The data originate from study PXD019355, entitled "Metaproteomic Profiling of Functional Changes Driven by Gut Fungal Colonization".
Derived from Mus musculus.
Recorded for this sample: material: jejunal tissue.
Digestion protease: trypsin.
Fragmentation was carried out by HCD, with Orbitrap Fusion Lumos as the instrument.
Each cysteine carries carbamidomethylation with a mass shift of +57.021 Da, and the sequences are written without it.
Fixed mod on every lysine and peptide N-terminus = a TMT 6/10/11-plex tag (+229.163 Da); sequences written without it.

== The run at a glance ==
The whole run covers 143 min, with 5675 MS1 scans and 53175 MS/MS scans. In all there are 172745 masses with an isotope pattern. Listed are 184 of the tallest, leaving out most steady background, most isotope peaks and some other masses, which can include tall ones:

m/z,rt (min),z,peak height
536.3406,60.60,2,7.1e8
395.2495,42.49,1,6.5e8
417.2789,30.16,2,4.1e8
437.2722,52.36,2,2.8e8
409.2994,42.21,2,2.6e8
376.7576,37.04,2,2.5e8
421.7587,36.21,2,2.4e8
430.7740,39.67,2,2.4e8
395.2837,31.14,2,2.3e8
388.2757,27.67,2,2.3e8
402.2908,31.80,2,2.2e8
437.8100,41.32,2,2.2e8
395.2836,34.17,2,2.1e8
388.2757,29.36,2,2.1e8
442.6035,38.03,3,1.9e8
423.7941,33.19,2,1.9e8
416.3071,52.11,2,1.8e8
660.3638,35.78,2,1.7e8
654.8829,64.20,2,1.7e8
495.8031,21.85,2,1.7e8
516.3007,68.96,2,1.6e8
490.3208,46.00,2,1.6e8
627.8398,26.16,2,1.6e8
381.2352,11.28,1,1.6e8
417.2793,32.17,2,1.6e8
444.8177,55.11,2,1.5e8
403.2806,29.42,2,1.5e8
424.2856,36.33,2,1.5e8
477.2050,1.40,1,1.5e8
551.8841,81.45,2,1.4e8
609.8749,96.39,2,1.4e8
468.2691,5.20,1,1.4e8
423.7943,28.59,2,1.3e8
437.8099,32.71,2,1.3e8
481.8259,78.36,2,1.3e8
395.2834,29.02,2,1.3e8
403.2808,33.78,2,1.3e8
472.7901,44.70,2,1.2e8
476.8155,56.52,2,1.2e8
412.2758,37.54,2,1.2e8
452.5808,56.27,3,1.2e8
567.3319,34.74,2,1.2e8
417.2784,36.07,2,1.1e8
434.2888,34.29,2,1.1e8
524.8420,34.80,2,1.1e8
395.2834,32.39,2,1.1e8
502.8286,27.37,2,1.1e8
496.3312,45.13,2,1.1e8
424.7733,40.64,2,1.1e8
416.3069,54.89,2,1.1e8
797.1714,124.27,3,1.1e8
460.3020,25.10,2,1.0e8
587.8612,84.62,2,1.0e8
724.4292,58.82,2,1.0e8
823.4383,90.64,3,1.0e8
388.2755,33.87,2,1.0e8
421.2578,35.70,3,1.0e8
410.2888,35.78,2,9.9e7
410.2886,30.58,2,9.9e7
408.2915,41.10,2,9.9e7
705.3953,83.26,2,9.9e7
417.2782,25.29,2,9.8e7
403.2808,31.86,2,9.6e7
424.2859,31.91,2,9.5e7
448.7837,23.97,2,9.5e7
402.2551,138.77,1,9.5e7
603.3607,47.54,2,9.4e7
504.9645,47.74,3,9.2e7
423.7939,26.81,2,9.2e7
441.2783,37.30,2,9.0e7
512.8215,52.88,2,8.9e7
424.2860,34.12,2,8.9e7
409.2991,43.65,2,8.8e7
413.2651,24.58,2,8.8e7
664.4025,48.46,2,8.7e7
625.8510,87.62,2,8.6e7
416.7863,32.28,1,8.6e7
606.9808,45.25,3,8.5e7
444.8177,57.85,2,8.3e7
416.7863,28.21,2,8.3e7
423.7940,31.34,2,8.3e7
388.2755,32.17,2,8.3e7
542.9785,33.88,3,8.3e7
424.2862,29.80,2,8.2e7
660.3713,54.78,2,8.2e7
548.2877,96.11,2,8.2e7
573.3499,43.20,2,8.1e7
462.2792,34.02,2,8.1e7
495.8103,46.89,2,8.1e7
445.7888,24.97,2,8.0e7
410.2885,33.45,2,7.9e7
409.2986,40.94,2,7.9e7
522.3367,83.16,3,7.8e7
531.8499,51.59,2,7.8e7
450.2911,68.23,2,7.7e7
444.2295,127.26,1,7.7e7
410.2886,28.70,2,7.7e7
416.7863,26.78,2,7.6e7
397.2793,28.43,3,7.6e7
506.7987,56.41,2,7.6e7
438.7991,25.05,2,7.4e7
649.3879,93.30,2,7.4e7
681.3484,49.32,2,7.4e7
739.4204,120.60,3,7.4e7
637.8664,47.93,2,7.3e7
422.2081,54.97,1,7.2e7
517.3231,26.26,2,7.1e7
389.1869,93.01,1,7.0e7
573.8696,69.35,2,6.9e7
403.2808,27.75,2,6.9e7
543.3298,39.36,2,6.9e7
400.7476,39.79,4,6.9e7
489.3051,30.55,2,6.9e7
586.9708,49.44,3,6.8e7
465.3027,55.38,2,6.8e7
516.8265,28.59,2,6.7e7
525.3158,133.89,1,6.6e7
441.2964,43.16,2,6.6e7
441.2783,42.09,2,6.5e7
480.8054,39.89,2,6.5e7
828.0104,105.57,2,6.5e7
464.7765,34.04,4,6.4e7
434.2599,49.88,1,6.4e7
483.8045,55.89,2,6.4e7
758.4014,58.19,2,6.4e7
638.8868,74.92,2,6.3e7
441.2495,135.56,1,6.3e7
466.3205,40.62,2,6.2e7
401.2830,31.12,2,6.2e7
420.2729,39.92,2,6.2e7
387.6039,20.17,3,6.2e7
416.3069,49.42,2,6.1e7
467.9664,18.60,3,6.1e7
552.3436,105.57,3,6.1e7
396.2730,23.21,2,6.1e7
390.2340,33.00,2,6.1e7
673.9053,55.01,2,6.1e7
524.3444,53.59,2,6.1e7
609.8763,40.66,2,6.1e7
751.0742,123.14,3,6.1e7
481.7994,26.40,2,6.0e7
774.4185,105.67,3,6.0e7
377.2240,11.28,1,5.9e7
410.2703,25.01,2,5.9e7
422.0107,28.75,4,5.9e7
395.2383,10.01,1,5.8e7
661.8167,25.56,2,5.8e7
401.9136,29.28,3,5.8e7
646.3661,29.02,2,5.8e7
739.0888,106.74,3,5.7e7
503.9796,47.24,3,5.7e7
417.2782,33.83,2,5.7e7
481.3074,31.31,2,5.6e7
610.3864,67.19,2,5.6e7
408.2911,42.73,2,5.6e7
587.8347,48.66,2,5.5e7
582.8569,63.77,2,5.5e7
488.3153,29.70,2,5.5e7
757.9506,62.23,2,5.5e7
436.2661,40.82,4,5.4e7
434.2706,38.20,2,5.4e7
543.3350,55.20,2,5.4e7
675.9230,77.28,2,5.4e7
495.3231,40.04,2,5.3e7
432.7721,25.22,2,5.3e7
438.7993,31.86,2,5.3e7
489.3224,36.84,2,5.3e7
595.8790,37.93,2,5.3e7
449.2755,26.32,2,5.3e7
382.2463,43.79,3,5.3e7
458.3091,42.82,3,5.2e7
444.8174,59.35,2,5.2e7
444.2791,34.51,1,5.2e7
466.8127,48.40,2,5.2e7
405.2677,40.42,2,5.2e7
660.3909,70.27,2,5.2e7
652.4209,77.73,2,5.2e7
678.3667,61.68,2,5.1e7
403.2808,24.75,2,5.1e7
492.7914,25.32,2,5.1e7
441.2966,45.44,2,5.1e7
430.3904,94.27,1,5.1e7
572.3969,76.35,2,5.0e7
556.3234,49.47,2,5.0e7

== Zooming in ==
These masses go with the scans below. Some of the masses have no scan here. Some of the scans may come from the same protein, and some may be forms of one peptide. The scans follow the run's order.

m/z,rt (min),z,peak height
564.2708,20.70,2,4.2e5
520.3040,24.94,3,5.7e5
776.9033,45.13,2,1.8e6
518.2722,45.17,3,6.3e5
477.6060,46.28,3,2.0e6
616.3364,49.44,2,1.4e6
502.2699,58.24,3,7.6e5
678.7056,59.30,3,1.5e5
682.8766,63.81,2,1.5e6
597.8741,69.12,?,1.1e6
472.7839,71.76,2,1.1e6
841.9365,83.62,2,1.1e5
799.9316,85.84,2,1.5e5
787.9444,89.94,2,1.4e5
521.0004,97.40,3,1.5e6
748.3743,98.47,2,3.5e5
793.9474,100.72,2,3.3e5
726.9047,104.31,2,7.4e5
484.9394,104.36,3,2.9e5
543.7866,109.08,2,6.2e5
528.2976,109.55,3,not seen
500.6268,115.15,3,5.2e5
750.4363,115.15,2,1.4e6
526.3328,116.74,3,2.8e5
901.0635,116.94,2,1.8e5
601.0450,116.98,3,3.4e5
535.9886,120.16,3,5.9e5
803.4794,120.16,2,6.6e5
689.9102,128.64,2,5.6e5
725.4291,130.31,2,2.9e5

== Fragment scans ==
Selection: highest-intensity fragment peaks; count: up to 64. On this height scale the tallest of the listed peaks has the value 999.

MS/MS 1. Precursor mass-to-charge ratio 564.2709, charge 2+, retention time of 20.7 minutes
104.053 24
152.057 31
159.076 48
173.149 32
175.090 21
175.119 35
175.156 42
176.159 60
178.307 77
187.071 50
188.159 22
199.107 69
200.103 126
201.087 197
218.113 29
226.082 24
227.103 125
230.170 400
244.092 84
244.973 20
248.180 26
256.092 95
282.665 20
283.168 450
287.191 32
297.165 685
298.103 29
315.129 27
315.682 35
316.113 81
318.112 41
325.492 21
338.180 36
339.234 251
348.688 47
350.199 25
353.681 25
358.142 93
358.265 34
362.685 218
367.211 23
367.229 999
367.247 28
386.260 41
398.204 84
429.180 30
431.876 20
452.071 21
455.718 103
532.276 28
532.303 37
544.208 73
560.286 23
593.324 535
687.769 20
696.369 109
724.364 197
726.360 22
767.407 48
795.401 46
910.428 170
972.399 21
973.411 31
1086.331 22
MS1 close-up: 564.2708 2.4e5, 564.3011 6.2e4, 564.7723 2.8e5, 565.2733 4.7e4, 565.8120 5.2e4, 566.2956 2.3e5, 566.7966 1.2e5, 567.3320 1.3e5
Assignment: HPEMADQA
Chance of being right: 95%
Matched peaks:
367.23	b1
593.32	b3
230.17	intact tag
339.23	a1
362.69	b4²⁺
201.09	y2-NH3
724.36	b4
910.43	b6
200.10	y2-H2O
227.10	int(PE)
696.37	a4
455.72	b6²⁺
358.14	int(PEM)
398.20	b5²⁺
244.09	int(DQ)
316.11	y3-NH3
544.21	int(PEMAD)
199.11	int(PE-CO)
187.07	int(AD)
159.08	int(AD-CO)
767.41	a5
795.40	b5
318.11	int(MAD)
429.18	int(PEMA)
218.11	y2
315.13	y3-H2O
353.68	b4-H2O²⁺
104.05	Imm-M

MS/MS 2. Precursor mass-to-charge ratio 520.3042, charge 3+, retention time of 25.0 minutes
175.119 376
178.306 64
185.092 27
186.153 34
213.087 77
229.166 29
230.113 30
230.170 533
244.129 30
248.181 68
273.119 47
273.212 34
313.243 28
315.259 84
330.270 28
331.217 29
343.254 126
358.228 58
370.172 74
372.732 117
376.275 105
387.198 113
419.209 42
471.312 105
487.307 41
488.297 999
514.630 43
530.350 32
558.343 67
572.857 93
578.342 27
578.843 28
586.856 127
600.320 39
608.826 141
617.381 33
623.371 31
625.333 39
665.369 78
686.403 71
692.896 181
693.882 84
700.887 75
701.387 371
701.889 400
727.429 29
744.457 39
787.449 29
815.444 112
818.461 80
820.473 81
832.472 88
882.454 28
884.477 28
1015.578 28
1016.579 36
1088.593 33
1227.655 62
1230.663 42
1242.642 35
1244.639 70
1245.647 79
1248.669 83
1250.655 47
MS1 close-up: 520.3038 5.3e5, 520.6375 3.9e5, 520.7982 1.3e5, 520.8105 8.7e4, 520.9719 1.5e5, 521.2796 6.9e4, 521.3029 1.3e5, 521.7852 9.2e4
Assignment: IQSQEKPDR
Chance of being right: 99%
Matched peaks:
230.17	intact tag
175.12	y1
692.90	b8²⁺
608.83	y8²⁺
586.86	b6²⁺
343.25	b1
372.73	y4²⁺
387.20	y3
815.44	b5
471.31	b2
315.26	a1
370.17	y3-NH3
686.40	b4
558.34	b3
273.12	y2-NH3
514.63	parent-NH3³⁺
744.46	y4
1088.59	y7
530.35	a3
787.45	a5
727.43	y4-NH3
578.84	b6-NH3²⁺+i
578.34	b6-NH3²⁺

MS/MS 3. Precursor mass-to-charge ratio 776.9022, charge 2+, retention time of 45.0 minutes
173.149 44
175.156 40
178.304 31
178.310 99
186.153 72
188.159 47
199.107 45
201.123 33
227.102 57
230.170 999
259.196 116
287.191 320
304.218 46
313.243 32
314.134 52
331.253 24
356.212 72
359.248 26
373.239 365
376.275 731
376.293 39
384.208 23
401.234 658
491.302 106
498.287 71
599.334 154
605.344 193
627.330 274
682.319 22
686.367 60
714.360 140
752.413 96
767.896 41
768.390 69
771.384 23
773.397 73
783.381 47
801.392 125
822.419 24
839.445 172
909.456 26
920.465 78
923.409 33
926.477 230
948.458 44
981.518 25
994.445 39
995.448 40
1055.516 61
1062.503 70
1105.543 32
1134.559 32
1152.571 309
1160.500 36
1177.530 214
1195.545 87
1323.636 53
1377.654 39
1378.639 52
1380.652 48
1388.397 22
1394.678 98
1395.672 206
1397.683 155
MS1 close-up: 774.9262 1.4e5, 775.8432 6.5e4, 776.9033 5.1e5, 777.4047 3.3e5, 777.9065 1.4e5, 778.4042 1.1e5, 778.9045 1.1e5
Assignment: GNPESSFNDK
Chance of being right: 99%
Matched peaks:
230.17	intact tag
376.28	y1
401.23	b2
373.24	a2
287.19	b1
1152.57	y8
627.33	b4
926.48	y6
1177.53	b9
605.34	y3
839.45	y5
599.33	a4
714.36	b5
801.39	b6
259.20	a1
491.30	y2
752.41	y4
920.47	a7
773.40	a6
498.29	b3
1062.50	b8
768.39	parent-NH3²⁺
1055.52	y7
686.37	a5
227.10	int(PE)
314.13	int(PES)
783.38	b6-H2O
199.11	int(PE-CO)
948.46	b7
767.90	parent-H2O²⁺
1160.50	b9-NH3
1134.56	y8-H2O
909.46	y6-NH3
359.25	y1-NH3
822.42	y5-NH3
384.21	b2-NH3

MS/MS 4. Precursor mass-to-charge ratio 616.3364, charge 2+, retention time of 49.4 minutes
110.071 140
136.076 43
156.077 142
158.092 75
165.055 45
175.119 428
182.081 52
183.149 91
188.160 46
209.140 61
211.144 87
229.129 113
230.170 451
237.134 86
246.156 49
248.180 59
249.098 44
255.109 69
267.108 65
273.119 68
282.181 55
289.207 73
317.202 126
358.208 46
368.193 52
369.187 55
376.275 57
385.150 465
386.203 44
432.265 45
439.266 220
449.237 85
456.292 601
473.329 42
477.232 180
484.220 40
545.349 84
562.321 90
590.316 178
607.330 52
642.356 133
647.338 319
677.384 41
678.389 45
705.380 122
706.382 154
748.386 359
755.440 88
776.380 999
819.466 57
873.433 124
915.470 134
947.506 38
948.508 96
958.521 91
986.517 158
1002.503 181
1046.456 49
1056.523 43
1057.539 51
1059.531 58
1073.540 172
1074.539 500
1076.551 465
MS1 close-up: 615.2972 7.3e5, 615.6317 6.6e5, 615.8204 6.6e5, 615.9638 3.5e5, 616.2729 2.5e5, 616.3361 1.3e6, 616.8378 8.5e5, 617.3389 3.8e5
Assignment: SCLGEPLAR
Chance of being right: 99%
Matched peaks:
776.38	b5
456.29	y4
230.17	intact tag
175.12	y1
748.39	a5
647.34	b4
439.27	y4-NH3
477.23	b2
590.32	b3
986.52	b7
915.47	y8
642.36	y6
317.20	b1
873.43	b6
229.13	y2-NH3
183.15	int(PL-CO)
958.52	a7
562.32	a3
755.44	y7
211.14	int(PL)
449.24	a2
158.09	y1-NH3
289.21	a1
282.18	int(PLA)
607.33	parent-H2O²⁺
246.16	y2

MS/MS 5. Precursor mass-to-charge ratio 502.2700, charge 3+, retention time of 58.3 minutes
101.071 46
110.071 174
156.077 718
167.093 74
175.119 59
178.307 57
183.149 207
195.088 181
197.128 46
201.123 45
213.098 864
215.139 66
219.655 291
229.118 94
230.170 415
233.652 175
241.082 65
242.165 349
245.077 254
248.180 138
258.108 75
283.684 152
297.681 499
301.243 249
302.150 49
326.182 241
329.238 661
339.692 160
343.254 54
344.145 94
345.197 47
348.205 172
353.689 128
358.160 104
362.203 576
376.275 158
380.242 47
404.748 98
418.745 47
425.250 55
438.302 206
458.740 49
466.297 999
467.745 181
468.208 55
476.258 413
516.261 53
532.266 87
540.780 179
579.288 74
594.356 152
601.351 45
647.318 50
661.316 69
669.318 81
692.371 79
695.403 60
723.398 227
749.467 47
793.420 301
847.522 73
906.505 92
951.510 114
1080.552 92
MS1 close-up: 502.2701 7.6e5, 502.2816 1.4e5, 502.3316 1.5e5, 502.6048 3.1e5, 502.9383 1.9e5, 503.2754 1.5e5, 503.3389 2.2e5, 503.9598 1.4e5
Assignment: VHQEIDEVIGH
Chance of being right: 99%
Matched peaks:
466.30	b2
213.10	y2
156.08	y1
329.24	b1
362.20	b4²⁺
297.68	b3²⁺
230.17	intact tag
476.26	b6²⁺
245.08	int(DE)
301.24	a1
326.18	y3
723.40	b4
438.30	a2
195.09	y2-H2O
467.75	b6-NH3²⁺
540.78	b7²⁺
233.65	b2²⁺
110.07	Imm-H
594.36	b3
353.69	b4-NH3²⁺
951.51	b6
358.16	int(EID)
229.12	int(ID)
344.15	int(DEV)
1080.55	b7
532.27	b7-NH3²⁺
669.32	y6
258.11	int(QE)
695.40	a4
425.25	y4
418.75	b5²⁺
101.07	Imm-Q
201.12	int(ID-CO)

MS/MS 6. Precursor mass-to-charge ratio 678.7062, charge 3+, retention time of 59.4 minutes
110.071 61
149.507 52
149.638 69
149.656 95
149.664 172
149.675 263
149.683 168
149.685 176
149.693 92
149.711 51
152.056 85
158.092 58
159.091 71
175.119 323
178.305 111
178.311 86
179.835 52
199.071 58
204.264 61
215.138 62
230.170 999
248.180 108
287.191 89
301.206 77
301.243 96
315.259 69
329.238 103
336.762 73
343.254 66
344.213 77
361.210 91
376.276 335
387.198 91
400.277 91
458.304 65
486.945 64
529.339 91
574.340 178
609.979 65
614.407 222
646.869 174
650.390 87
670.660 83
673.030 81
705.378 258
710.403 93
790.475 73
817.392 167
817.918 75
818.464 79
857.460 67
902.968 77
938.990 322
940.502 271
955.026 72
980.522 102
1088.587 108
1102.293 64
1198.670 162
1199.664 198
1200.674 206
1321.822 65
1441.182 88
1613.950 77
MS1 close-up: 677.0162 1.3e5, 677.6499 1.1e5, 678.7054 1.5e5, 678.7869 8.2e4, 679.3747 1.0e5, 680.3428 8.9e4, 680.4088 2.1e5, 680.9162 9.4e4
Relative to scan 2, the neutral mass is about 475.21 Da heavier. Recurring here: scan 2's y1, y3 and y7. Moved by the same mass: that scan's b1 to 818.46 (b6 here).
Assignment: GISSMIQSQEKPDR
Chance of being right: 99%
Matched peaks:
230.17	intact tag
175.12	y1
705.38	b5
574.34	b4
1088.59	y7
387.20	y3
400.28	b2
287.19	b1
673.03	parent-NH3³⁺
818.46	b6
817.92	y12²⁺
158.09	y1-NH3

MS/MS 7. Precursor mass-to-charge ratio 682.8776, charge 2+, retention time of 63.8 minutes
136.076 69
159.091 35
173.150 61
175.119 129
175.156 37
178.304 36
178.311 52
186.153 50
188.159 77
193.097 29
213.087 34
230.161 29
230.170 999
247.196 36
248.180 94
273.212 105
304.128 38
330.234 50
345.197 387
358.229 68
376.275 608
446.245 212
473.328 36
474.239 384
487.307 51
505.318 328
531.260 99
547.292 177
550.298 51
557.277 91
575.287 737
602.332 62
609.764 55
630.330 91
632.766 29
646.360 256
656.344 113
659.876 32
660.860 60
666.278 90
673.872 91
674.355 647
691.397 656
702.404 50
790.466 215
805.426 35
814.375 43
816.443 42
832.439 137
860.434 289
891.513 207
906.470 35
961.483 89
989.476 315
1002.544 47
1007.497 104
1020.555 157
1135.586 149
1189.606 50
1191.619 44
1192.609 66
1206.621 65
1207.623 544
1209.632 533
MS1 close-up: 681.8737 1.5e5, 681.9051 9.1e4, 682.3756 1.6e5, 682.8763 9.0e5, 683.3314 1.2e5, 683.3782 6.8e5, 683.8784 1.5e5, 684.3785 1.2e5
Assignment: DETVWEK
Chance of being right: 99%
Matched peaks:
230.17	intact tag
575.29	b3
691.40	y3
674.36	b4
376.28	y1
345.20	b1
474.24	b2
505.32	y2
989.48	b6
860.43	b5
646.36	a4
790.47	y4
446.25	a2
891.51	y5
547.29	a3
1020.56	y6
832.44	a5
656.34	b4-H2O
673.87	parent-H2O²⁺
557.28	b3-H2O
961.48	a6
487.31	y2-H2O
1002.54	y6-H2O
159.09	Imm-W

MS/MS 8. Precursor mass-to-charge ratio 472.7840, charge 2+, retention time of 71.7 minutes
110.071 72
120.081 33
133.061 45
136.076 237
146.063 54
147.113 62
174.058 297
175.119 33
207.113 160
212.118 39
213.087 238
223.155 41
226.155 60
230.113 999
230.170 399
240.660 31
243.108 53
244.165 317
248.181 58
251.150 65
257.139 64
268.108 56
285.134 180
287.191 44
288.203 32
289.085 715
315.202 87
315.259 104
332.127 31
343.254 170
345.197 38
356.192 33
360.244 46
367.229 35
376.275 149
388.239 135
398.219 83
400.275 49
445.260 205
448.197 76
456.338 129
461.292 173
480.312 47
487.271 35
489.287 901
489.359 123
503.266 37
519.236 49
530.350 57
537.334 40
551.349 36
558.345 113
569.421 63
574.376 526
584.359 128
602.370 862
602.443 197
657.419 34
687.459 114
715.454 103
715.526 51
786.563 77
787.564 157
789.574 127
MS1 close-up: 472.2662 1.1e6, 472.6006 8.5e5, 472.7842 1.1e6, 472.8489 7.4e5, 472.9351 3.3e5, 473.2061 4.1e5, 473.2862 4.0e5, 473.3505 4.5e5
Assignment: GTTLIPN
Chance of being right: 95%
Matched peaks:
230.11	y2
489.29	b3
602.37	b4
574.38	a4
230.17	intact tag
213.09	y2-NH3
461.29	a3
388.24	b2
584.36	b4-H2O
687.46	a5
715.45	b5
360.24	a2
133.06	y1
287.19	b1

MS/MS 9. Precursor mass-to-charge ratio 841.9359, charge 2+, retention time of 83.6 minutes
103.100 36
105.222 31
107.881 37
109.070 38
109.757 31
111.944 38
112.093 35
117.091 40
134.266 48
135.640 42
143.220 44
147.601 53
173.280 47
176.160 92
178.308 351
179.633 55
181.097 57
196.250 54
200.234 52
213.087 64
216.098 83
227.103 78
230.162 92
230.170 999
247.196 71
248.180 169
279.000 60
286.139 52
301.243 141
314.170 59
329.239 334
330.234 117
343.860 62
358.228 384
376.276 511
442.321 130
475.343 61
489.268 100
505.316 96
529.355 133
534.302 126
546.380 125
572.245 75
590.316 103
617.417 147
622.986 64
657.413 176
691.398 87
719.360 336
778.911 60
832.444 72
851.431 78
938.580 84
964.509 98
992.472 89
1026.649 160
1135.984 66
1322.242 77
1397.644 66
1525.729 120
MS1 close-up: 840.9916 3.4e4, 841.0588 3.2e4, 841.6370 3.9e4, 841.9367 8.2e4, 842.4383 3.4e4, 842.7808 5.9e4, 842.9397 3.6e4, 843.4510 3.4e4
Assignment: QMTELCWEK
Chance of being right: 99%
Matched peaks:
230.17	intact tag
376.28	y1
358.23	b1
719.36	b4
330.23	a1
590.32	b3
489.27	b2
964.51	y5
505.32	y2
992.47	b6
691.40	y3
851.43	y4
832.44	b5

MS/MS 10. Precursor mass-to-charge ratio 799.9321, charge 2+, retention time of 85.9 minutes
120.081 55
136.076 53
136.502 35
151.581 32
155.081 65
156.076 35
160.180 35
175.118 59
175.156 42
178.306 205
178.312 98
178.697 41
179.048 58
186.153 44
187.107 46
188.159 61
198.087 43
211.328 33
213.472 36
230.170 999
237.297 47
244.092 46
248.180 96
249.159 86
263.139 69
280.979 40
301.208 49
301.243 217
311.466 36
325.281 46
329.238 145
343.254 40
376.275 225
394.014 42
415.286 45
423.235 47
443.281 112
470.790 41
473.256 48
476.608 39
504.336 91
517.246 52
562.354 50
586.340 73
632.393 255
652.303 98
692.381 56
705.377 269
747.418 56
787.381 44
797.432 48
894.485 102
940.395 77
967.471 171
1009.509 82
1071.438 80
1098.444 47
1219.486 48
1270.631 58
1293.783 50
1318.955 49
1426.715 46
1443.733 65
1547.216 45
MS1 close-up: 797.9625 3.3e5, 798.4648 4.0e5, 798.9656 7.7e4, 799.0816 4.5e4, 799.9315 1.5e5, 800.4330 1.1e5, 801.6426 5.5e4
Assignment: VNFDFDGAQK
Chance of being right: 99%
Matched peaks:
230.17	intact tag
705.38	b4
632.39	y4
376.28	y1
301.24	a1
967.47	b6
329.24	b1
443.28	b2
894.49	y6
504.34	y2
1009.51	y7
1270.63	y9
747.42	y5
120.08	Imm-F
562.35	a3
244.09	int(DGA)
415.29	a2

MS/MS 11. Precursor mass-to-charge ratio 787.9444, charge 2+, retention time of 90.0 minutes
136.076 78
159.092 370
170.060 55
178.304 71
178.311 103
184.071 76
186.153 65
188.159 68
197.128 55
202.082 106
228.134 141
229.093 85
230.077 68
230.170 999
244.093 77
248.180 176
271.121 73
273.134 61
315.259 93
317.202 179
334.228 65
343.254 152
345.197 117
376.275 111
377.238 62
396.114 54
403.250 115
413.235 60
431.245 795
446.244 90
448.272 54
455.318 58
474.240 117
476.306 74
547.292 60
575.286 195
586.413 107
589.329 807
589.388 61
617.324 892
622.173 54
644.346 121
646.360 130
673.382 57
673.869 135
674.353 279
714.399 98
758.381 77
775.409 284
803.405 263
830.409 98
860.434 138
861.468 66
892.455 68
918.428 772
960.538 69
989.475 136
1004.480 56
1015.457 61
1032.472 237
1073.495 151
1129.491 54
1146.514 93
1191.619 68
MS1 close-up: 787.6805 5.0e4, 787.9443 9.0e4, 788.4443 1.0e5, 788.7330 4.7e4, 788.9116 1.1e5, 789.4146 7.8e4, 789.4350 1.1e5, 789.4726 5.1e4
Against scan 7, the neutral mass is about 210.13 Da heavier. The peaks in common include that scan's b1, b2, b3, b4, b5 and b6. Moved by the same mass: scan 7's y1 to 586.41 (y3 here).
Assignment: DETVWEKPL
Chance of being right: 80%
Competing matches: anything else (20%)
Matched peaks:
230.17	intact tag
159.09	Imm-W
674.35	b4
575.29	b3
317.20	a1
860.43	b5
989.48	b6
673.87	b7²⁺
646.36	a4
345.20	b1
474.24	b2
586.41	y3
446.24	a2
547.29	a3

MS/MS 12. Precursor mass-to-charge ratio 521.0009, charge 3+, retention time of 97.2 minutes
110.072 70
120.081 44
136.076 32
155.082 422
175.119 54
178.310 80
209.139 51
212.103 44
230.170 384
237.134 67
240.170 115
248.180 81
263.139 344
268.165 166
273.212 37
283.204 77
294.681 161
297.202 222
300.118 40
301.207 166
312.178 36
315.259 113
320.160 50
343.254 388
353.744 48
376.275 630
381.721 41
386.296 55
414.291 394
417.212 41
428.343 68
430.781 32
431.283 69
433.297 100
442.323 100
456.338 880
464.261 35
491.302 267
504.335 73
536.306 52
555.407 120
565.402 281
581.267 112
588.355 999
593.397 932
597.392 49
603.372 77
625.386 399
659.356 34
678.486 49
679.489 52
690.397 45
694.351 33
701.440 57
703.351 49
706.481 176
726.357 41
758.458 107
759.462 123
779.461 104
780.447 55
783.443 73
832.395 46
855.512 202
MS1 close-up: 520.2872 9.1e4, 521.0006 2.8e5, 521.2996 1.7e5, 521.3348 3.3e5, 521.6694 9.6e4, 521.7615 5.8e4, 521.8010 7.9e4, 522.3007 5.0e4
Assignment: LLHIPGLPDK
Chance of being right: 99%
Matched peaks:
588.36	y3
593.40	b3
456.34	b2
376.28	y1
155.08	int(PG)
343.25	b1
230.17	intact tag
565.40	a3
491.30	y2
297.20	b3²⁺
855.51	y6
706.48	b4
268.17	int(IPG)
294.68	y3²⁺
315.26	a1
758.46	y5
110.07	Imm-H
428.34	a2
701.44	y4
678.49	a4
353.74	b4²⁺
430.78	b6²⁺

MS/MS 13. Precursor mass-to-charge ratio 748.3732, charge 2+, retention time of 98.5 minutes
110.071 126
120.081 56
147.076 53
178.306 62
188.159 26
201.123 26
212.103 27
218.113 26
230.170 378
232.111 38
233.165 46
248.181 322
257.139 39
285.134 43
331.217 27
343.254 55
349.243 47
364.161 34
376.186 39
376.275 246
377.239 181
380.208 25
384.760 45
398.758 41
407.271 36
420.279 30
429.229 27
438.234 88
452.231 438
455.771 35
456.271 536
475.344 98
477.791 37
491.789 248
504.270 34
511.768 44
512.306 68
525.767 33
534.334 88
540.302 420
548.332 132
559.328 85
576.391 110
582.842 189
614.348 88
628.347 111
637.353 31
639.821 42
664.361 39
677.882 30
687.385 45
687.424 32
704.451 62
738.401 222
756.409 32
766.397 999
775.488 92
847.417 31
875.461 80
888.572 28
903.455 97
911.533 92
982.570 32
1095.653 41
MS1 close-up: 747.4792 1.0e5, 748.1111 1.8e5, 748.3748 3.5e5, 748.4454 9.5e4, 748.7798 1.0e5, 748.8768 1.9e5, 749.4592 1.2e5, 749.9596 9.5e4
Assignment: FYPEHFLDAQ
Chance of being right: 99%
Matched peaks:
766.40	b4
452.23	b5²⁺
540.30	b2
230.17	intact tag
738.40	a4
377.24	b1
110.07	Imm-H
903.46	b5
875.46	a5
512.31	a2
120.08	Imm-F
147.08	y1
349.24	a1
639.82	b8²⁺
376.19	int(FLD)
364.16	int(PEH)
525.77	b6²⁺
637.35	b3
218.11	y2

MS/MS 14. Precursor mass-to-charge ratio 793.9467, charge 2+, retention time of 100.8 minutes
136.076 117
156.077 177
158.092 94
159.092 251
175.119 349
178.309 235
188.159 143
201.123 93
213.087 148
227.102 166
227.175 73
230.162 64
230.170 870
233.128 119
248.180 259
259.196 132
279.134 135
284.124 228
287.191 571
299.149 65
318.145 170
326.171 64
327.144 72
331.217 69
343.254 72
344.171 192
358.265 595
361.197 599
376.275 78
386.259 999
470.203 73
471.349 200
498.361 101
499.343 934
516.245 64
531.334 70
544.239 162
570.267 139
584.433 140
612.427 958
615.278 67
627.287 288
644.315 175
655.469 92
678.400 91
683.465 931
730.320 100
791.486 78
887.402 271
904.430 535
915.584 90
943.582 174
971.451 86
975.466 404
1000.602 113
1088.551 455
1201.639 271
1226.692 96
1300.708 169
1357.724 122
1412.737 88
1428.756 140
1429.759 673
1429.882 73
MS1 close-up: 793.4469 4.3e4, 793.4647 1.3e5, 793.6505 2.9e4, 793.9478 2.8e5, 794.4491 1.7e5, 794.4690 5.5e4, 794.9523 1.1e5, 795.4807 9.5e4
Assignment: GVILAPYGPEWR
Chance of being right: 99%
Matched peaks:
386.26	b2
612.43	b4
499.34	b3
683.47	b5
230.17	intact tag
361.20	y2
358.27	a2
287.19	b1
904.43	y7
1088.55	y9
975.47	y8
175.12	y1
627.29	y5-NH3
887.40	y7-NH3
1201.64	y10
159.09	Imm-W
284.12	int(GPE)
471.35	a3
344.17	y2-NH3
644.32	y5
943.58	b7
318.15	int(PYG)
1300.71	y11
227.10	int(PE)
544.24	int(PYGPE)
584.43	a4
570.27	y4-NH3
259.20	a1
136.08	Imm-Y
1000.60	b8
730.32	int(PYGPEW)
1226.69	b10
158.09	y1-NH3
655.47	a5
915.58	a7
470.20	int(GPEW)
227.18	int(IL)

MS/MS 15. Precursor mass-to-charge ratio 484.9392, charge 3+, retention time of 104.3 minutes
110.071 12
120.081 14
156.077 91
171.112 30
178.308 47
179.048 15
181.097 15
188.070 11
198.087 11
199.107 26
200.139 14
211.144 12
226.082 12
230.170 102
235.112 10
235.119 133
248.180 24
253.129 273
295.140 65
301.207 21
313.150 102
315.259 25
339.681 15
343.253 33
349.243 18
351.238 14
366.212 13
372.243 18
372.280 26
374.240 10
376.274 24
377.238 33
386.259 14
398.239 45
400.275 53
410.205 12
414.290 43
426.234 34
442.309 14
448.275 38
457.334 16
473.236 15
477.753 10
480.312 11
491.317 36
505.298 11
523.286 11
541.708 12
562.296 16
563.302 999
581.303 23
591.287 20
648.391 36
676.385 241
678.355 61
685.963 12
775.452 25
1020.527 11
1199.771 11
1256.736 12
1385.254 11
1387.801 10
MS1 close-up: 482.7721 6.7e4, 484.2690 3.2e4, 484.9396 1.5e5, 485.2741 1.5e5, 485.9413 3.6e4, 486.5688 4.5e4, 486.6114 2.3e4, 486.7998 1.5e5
Assignment: FADIVPTNLPH
Chance of being right: 99%
Matched peaks:
563.30	b3
253.13	y2
676.39	b4
235.12	y2-H2O
313.15	int(PTN)
230.17	intact tag
156.08	y1
295.14	int(PTN-H2O)
678.36	y6
448.28	b2
648.39	a4
426.23	int(PTNL)
377.24	b1
171.11	int(PT-CO)
199.11	int(PT)
775.45	b5
581.30	y5
349.24	a1
339.68	y6²⁺
181.10	int(PT-H2O)
120.08	Imm-F
366.21	y3
110.07	Imm-H
211.14	int(LP)
523.29	int(PTNLP)

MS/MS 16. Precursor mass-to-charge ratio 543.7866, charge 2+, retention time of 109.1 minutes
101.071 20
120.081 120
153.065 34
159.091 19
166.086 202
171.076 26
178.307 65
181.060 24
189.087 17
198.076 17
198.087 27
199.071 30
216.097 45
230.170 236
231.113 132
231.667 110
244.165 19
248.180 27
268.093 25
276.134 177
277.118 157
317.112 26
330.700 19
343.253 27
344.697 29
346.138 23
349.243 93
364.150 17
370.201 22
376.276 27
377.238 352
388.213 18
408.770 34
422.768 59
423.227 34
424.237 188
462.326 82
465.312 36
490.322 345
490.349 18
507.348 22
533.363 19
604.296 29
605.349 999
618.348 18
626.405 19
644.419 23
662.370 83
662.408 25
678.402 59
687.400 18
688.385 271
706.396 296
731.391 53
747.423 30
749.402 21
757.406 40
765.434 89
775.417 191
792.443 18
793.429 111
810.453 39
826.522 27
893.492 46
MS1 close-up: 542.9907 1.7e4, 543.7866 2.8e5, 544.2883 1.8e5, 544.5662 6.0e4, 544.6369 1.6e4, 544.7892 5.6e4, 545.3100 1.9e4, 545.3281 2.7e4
Assignment: FIDTSQF
Chance of being right: 99%
Matched peaks:
605.35	b3
377.24	b1
490.32	b2
706.40	b4
688.39	b4-H2O
230.17	intact tag
166.09	y1
775.42	b5-H2O
276.13	y2-H2O
277.12	y2-NH3
120.08	Imm-F
793.43	b5
349.24	a1
765.43	a5
462.33	a2
678.40	a4
216.10	int(SQ)
198.09	int(SQ-H2O)
171.08	int(TS-H2O)
101.07	Imm-Q
364.15	y3-NH3
189.09	int(TS)

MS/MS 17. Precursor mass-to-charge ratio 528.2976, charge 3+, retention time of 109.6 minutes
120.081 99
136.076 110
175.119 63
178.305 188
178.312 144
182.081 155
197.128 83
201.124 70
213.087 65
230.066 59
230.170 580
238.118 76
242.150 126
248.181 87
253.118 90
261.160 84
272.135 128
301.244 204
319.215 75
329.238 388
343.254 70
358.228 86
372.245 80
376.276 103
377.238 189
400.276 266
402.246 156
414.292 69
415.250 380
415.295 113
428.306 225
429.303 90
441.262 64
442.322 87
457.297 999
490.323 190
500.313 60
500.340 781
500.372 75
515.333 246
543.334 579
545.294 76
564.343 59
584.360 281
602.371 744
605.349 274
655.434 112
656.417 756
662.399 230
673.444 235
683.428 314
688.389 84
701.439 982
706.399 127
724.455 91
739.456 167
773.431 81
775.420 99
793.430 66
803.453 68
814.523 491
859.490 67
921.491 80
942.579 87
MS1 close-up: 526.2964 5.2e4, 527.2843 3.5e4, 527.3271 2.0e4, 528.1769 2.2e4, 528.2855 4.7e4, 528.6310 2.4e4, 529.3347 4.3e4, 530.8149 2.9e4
Relative to scan 16, this peptide measures about 496.31 Da heavier. Shared peaks include scan 16's b1, b2, b3, b4 and b5. Moved by the same mass: scan 16's y1 to 662.40 (y5 here).
Assignment: FIDTSQFILNR
Chance of being right: 99%
Matched peaks:
230.17	intact tag
605.35	b3
515.33	y4
662.40	y5
490.32	b2
377.24	b1
402.25	y3
272.14	y2-NH3
706.40	b4
775.42	b5-H2O
120.08	Imm-F
688.39	b4-H2O
773.43	y6-NH3
921.49	b6
793.43	b5
175.12	y1

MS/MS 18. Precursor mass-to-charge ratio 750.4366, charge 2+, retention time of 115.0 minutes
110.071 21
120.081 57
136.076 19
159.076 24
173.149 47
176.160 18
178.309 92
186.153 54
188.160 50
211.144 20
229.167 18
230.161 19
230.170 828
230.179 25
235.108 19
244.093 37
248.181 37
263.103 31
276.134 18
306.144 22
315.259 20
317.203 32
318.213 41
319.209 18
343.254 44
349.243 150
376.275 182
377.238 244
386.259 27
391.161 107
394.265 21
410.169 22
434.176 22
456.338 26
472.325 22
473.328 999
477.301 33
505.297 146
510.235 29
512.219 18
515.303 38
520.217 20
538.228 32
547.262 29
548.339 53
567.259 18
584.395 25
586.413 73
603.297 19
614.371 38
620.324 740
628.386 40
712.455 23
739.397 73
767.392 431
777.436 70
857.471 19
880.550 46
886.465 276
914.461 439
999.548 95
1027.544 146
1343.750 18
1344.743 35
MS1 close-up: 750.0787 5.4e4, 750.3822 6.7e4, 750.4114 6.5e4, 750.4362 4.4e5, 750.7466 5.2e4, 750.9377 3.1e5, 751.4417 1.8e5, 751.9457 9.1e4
Assignment: FQDFFIPK
Chance of being right: 99%
Matched peaks:
473.33	y2
230.17	intact tag
620.32	b3
914.46	b5
767.39	b4
886.47	a5
377.24	b1
376.28	y1
349.24	a1
505.30	b2
1027.54	b6
391.16	int(QDF)
999.55	a6
739.40	a4
586.41	y3
120.08	Imm-F
880.55	y5
244.09	int(QD)
477.30	a2
538.23	int(QDFF)
263.10	int(DF)
410.17	int(DFF)
211.14	int(IP)
235.11	int(DF-CO)
603.30	b3-NH3

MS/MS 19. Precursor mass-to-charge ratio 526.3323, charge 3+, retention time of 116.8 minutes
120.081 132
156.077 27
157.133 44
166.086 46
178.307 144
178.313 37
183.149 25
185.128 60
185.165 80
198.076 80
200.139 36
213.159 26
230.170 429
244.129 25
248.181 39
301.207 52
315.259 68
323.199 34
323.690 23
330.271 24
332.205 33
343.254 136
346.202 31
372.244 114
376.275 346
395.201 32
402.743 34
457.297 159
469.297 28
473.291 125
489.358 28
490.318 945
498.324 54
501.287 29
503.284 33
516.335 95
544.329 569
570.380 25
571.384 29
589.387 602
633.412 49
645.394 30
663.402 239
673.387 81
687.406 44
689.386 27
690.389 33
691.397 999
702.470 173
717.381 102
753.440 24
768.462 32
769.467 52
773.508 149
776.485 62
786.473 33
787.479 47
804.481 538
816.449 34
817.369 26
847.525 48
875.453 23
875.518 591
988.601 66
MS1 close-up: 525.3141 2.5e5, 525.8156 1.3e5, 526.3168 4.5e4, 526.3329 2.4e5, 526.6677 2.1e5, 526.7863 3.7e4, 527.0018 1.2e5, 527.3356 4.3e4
Assignment: LNSFIALVNK
Chance of being right: 99%
Matched peaks:
691.40	b4
490.32	y2
589.39	y3
875.52	b6
544.33	b3
804.48	b5
230.17	intact tag
376.28	y1
663.40	a4
702.47	y4
457.30	b2
773.51	y5
343.25	b1
120.08	Imm-F
473.29	y2-NH3
516.34	a3
673.39	b4-H2O
185.17	int(LV-CO)
315.26	a1
988.60	b7
776.49	a5
185.13	int(IA)
847.53	a6
157.13	int(IA-CO)
786.47	b5-H2O
213.16	int(LV)

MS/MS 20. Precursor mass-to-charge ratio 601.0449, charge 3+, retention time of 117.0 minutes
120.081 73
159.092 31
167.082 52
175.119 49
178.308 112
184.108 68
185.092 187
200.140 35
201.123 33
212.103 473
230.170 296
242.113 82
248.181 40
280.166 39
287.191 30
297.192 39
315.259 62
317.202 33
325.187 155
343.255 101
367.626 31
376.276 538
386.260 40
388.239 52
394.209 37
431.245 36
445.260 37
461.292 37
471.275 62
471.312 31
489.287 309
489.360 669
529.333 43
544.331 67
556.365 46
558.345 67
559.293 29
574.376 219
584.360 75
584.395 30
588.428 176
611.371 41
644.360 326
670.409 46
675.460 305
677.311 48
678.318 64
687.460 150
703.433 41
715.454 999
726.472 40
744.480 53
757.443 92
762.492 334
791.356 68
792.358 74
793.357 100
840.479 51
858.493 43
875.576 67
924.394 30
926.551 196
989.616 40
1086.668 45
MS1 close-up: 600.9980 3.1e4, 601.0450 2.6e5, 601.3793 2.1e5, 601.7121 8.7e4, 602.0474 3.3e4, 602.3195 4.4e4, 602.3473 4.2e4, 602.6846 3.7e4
Against scan 8, the neutral mass is about 856.56 Da heavier. The peaks in common include that scan's b1, b2, b3 and b5. Moved by the same mass: scan 8's y1 to 989.62 (y7 here), y2 to 1086.67 (y8 here).
Assignment: GTTLIPNLSSVLK
Chance of being right: 99%
Matched peaks:
715.45	b5
489.36	y2
376.28	y1
212.10	int(PN)
762.49	y5
489.29	b3
675.46	y4
230.17	intact tag
926.55	b7
588.43	y3
325.19	int(IPN)
687.46	a5
584.36	b4-H2O
184.11	int(PN-CO)
875.58	y6
471.28	b3-H2O
744.48	y5-H2O
388.24	b2
1086.67	y8
989.62	y7
461.29	a3
201.12	int(LS)
287.19	b1

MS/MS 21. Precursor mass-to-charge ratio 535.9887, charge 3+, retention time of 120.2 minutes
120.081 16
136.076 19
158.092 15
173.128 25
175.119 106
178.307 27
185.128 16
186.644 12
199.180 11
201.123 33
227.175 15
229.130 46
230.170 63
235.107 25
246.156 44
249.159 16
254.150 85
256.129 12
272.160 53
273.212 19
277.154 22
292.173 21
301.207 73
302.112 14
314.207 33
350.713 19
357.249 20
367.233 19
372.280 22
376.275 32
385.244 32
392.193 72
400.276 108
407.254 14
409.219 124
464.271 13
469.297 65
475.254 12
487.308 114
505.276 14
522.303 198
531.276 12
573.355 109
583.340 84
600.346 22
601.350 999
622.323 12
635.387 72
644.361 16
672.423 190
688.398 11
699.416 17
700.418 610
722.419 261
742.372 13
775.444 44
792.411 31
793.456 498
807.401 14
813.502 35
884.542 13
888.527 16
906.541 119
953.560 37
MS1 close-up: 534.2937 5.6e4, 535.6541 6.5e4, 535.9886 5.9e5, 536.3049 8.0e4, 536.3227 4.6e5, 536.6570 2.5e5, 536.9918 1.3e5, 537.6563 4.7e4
Assignment: AVSNVIASLIYAR
Chance of being right: 99%
Matched peaks:
601.35	b4
700.42	b5
793.46	y7
722.42	y6
522.30	y4
672.42	a5
409.22	y3
906.54	y8
487.31	b3
573.36	a4
400.28	b2
175.12	y1
254.15	int(IAS-H2O)
583.34	b4-H2O
301.21	b1
635.39	y5
392.19	y3-NH3
469.30	b3-H2O
230.17	intact tag
272.16	int(IAS)
229.13	y2-NH3
775.44	y7-H2O
246.16	y2
953.56	b8-H2O
813.50	b6
314.21	int(SLI)
201.12	int(SL)
385.24	int(IASL)
235.11	int(YA)
173.13	int(SL-CO)
372.28	a2
277.15	int(IY)
136.08	Imm-Y
273.21	a1
185.13	int(IA)
888.53	y8-H2O
249.16	int(IY-CO)
227.18	int(LI)
158.09	y1-NH3
505.28	y4-NH3
884.54	b7
199.18	int(LI-CO)

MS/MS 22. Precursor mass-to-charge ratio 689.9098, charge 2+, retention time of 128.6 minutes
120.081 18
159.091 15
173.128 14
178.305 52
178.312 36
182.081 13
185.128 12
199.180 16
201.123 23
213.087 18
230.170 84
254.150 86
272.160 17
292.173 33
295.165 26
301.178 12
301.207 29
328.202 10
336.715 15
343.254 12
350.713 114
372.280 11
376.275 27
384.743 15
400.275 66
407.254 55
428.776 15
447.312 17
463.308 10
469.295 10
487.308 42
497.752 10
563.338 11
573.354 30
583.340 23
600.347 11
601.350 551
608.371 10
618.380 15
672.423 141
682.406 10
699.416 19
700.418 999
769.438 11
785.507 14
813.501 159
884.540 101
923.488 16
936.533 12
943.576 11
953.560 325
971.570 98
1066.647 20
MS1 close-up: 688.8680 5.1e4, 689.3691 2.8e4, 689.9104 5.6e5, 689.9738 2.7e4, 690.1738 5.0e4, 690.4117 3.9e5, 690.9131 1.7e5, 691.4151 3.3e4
Compared with scan 21, the neutral mass is about 227.14 Da lighter. Recurring here: that scan's b1, b2, b3, b4, b5, b6 and b7. Shifted by that mass: scan 21's y3 to 182.08 (y1 here), y4 to 295.17 (y2 here).
Assignment: AVSNVIASLIY
Chance of being right: 99%
Matched peaks:
700.42	b5
601.35	b4
953.56	b8-H2O
813.50	b6
672.42	a5
884.54	b7
971.57	b8
254.15	int(IAS-H2O)
230.17	intact tag
400.28	b2
487.31	b3
573.35	a4
301.21	b1
295.17	y2
201.12	int(SL)
583.34	b4-H2O
1066.65	b9-H2O
272.16	int(IAS)
785.51	a6
173.13	int(SL-CO)
182.08	y1
185.13	int(IA)
372.28	a2
943.58	a8
469.30	b3-H2O
682.41	b5-H2O

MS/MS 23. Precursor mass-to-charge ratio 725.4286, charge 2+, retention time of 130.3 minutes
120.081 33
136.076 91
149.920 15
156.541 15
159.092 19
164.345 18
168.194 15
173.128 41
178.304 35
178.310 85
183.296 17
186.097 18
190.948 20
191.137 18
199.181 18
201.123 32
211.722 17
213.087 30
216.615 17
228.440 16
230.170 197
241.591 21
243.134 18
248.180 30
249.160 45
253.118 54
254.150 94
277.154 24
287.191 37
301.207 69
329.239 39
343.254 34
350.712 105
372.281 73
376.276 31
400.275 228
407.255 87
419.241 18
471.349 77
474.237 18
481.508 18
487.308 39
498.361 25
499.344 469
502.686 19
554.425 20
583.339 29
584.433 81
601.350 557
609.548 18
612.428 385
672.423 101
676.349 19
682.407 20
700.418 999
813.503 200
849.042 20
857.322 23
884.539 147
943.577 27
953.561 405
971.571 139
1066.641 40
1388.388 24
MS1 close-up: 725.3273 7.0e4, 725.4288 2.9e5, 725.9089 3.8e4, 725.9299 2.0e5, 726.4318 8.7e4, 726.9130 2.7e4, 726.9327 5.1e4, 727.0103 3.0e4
Compared with scan 22, the neutral mass is about 71.04 Da heavier. Shared peaks include scan 22's b1, b2, b3, b4, b5, b6, b7 and b8. Moved by the same mass: that scan's y1 to 253.12 (y2 here).
Assignment: AVSNVIASLIYA
Chance of being right: 99%
Matched peaks:
700.42	b5
601.35	b4
953.56	b8-H2O
400.28	b2
813.50	b6
230.17	intact tag
884.54	b7
971.57	b8
672.42	a5
136.08	Imm-Y
372.28	a2
301.21	b1
253.12	y2
249.16	int(IY-CO)
173.13	int(SL-CO)
1066.64	b9-H2O
487.31	b3
201.12	int(SL)
583.34	b4-H2O
943.58	a8
277.15	int(IY)
682.41	b5-H2O

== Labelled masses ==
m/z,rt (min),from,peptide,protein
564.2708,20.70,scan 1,HPEMADQA,Cyp2d26 (or a close relative)
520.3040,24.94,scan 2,IQSQEKPDR,Dars1
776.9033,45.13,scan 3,GNPESSFNDK,Cyp2d26
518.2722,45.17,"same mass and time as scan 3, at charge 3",GNPESSFNDK,Cyp2d26
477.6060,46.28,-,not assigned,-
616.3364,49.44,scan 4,SCLGEPLAR,Cyp2d26 (or a close relative)
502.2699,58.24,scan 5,VHQEIDEVIGH,Cyp2d26
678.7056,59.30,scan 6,GISSMIQSQEKPDR,Dars1
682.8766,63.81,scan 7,DETVWEK,Cyp2d26 (or a close relative)
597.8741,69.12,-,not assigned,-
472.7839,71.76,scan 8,GTTLIPN,Cyp2d26
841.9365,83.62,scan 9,QMTELCWEK,Timm8a1
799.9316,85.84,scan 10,VNFDFDGAQK,Eif3e
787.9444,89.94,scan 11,DETVWEKPL (uncertain),"Cyp2d26 (or a close relative), if the peptide is right"
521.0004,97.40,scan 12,LLHIPGLPDK,Cyp2d26
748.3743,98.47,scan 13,FYPEHFLDAQ,Cyp2d26
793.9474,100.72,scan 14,GVILAPYGPEWR,Cyp2d26
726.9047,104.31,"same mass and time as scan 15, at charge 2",FADIVPTNLPH,Cyp2d26
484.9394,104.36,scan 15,FADIVPTNLPH,Cyp2d26
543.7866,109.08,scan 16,FIDTSQF,Timm8a1 (or a close relative)
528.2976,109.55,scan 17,FIDTSQFILNR,Timm8a1 (or a close relative)
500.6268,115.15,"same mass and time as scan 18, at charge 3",FQDFFIPK,Cyp2d26
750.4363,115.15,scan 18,FQDFFIPK,Cyp2d26
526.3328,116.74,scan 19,LNSFIALVNK,Cyp2d26
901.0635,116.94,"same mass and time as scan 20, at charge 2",GTTLIPNLSSVLK,Cyp2d26
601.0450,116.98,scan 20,GTTLIPNLSSVLK,Cyp2d26
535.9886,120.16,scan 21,AVSNVIASLIYAR,Cyp2d26
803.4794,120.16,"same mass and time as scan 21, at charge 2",AVSNVIASLIYAR,Cyp2d26
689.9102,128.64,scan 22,AVSNVIASLIY,Cyp2d26
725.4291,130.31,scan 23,AVSNVIASLIYA,Cyp2d26

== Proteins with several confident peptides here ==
- Scans 1, 3, 4, 5, 7, 8, 12, 13, 14, 15, 18, 19, 20, 21, 22 and 23: 16 peptides of Cytochrome P450 2D26 (Cyp2d26, Q8CIM7). These scans cover residues 121-132, 184-196, 233-242, 247-256, 287-296, 334-344, 347-354, 369-379, 387-414, 418-427 and 445-453 of its 500 residues. 3 of the peptides could also come from a close relative. Scan 11 may belong here too.
- Scans 2 and 6: 2 peptides of Aspartate--tRNA ligase, cytoplasmic (Dars1, Q922B2). These scans cover residues 30-43 of its 501 residues.
- Scans 9, 16 and 17: 3 peptides of Mitochondrial import inner membrane translocase subunit Tim8 A (Timm8a1, Q9WVA2). These scans cover residues 38-46 and 70-80 of its 97 residues. 2 of the peptides could also come from a close relative.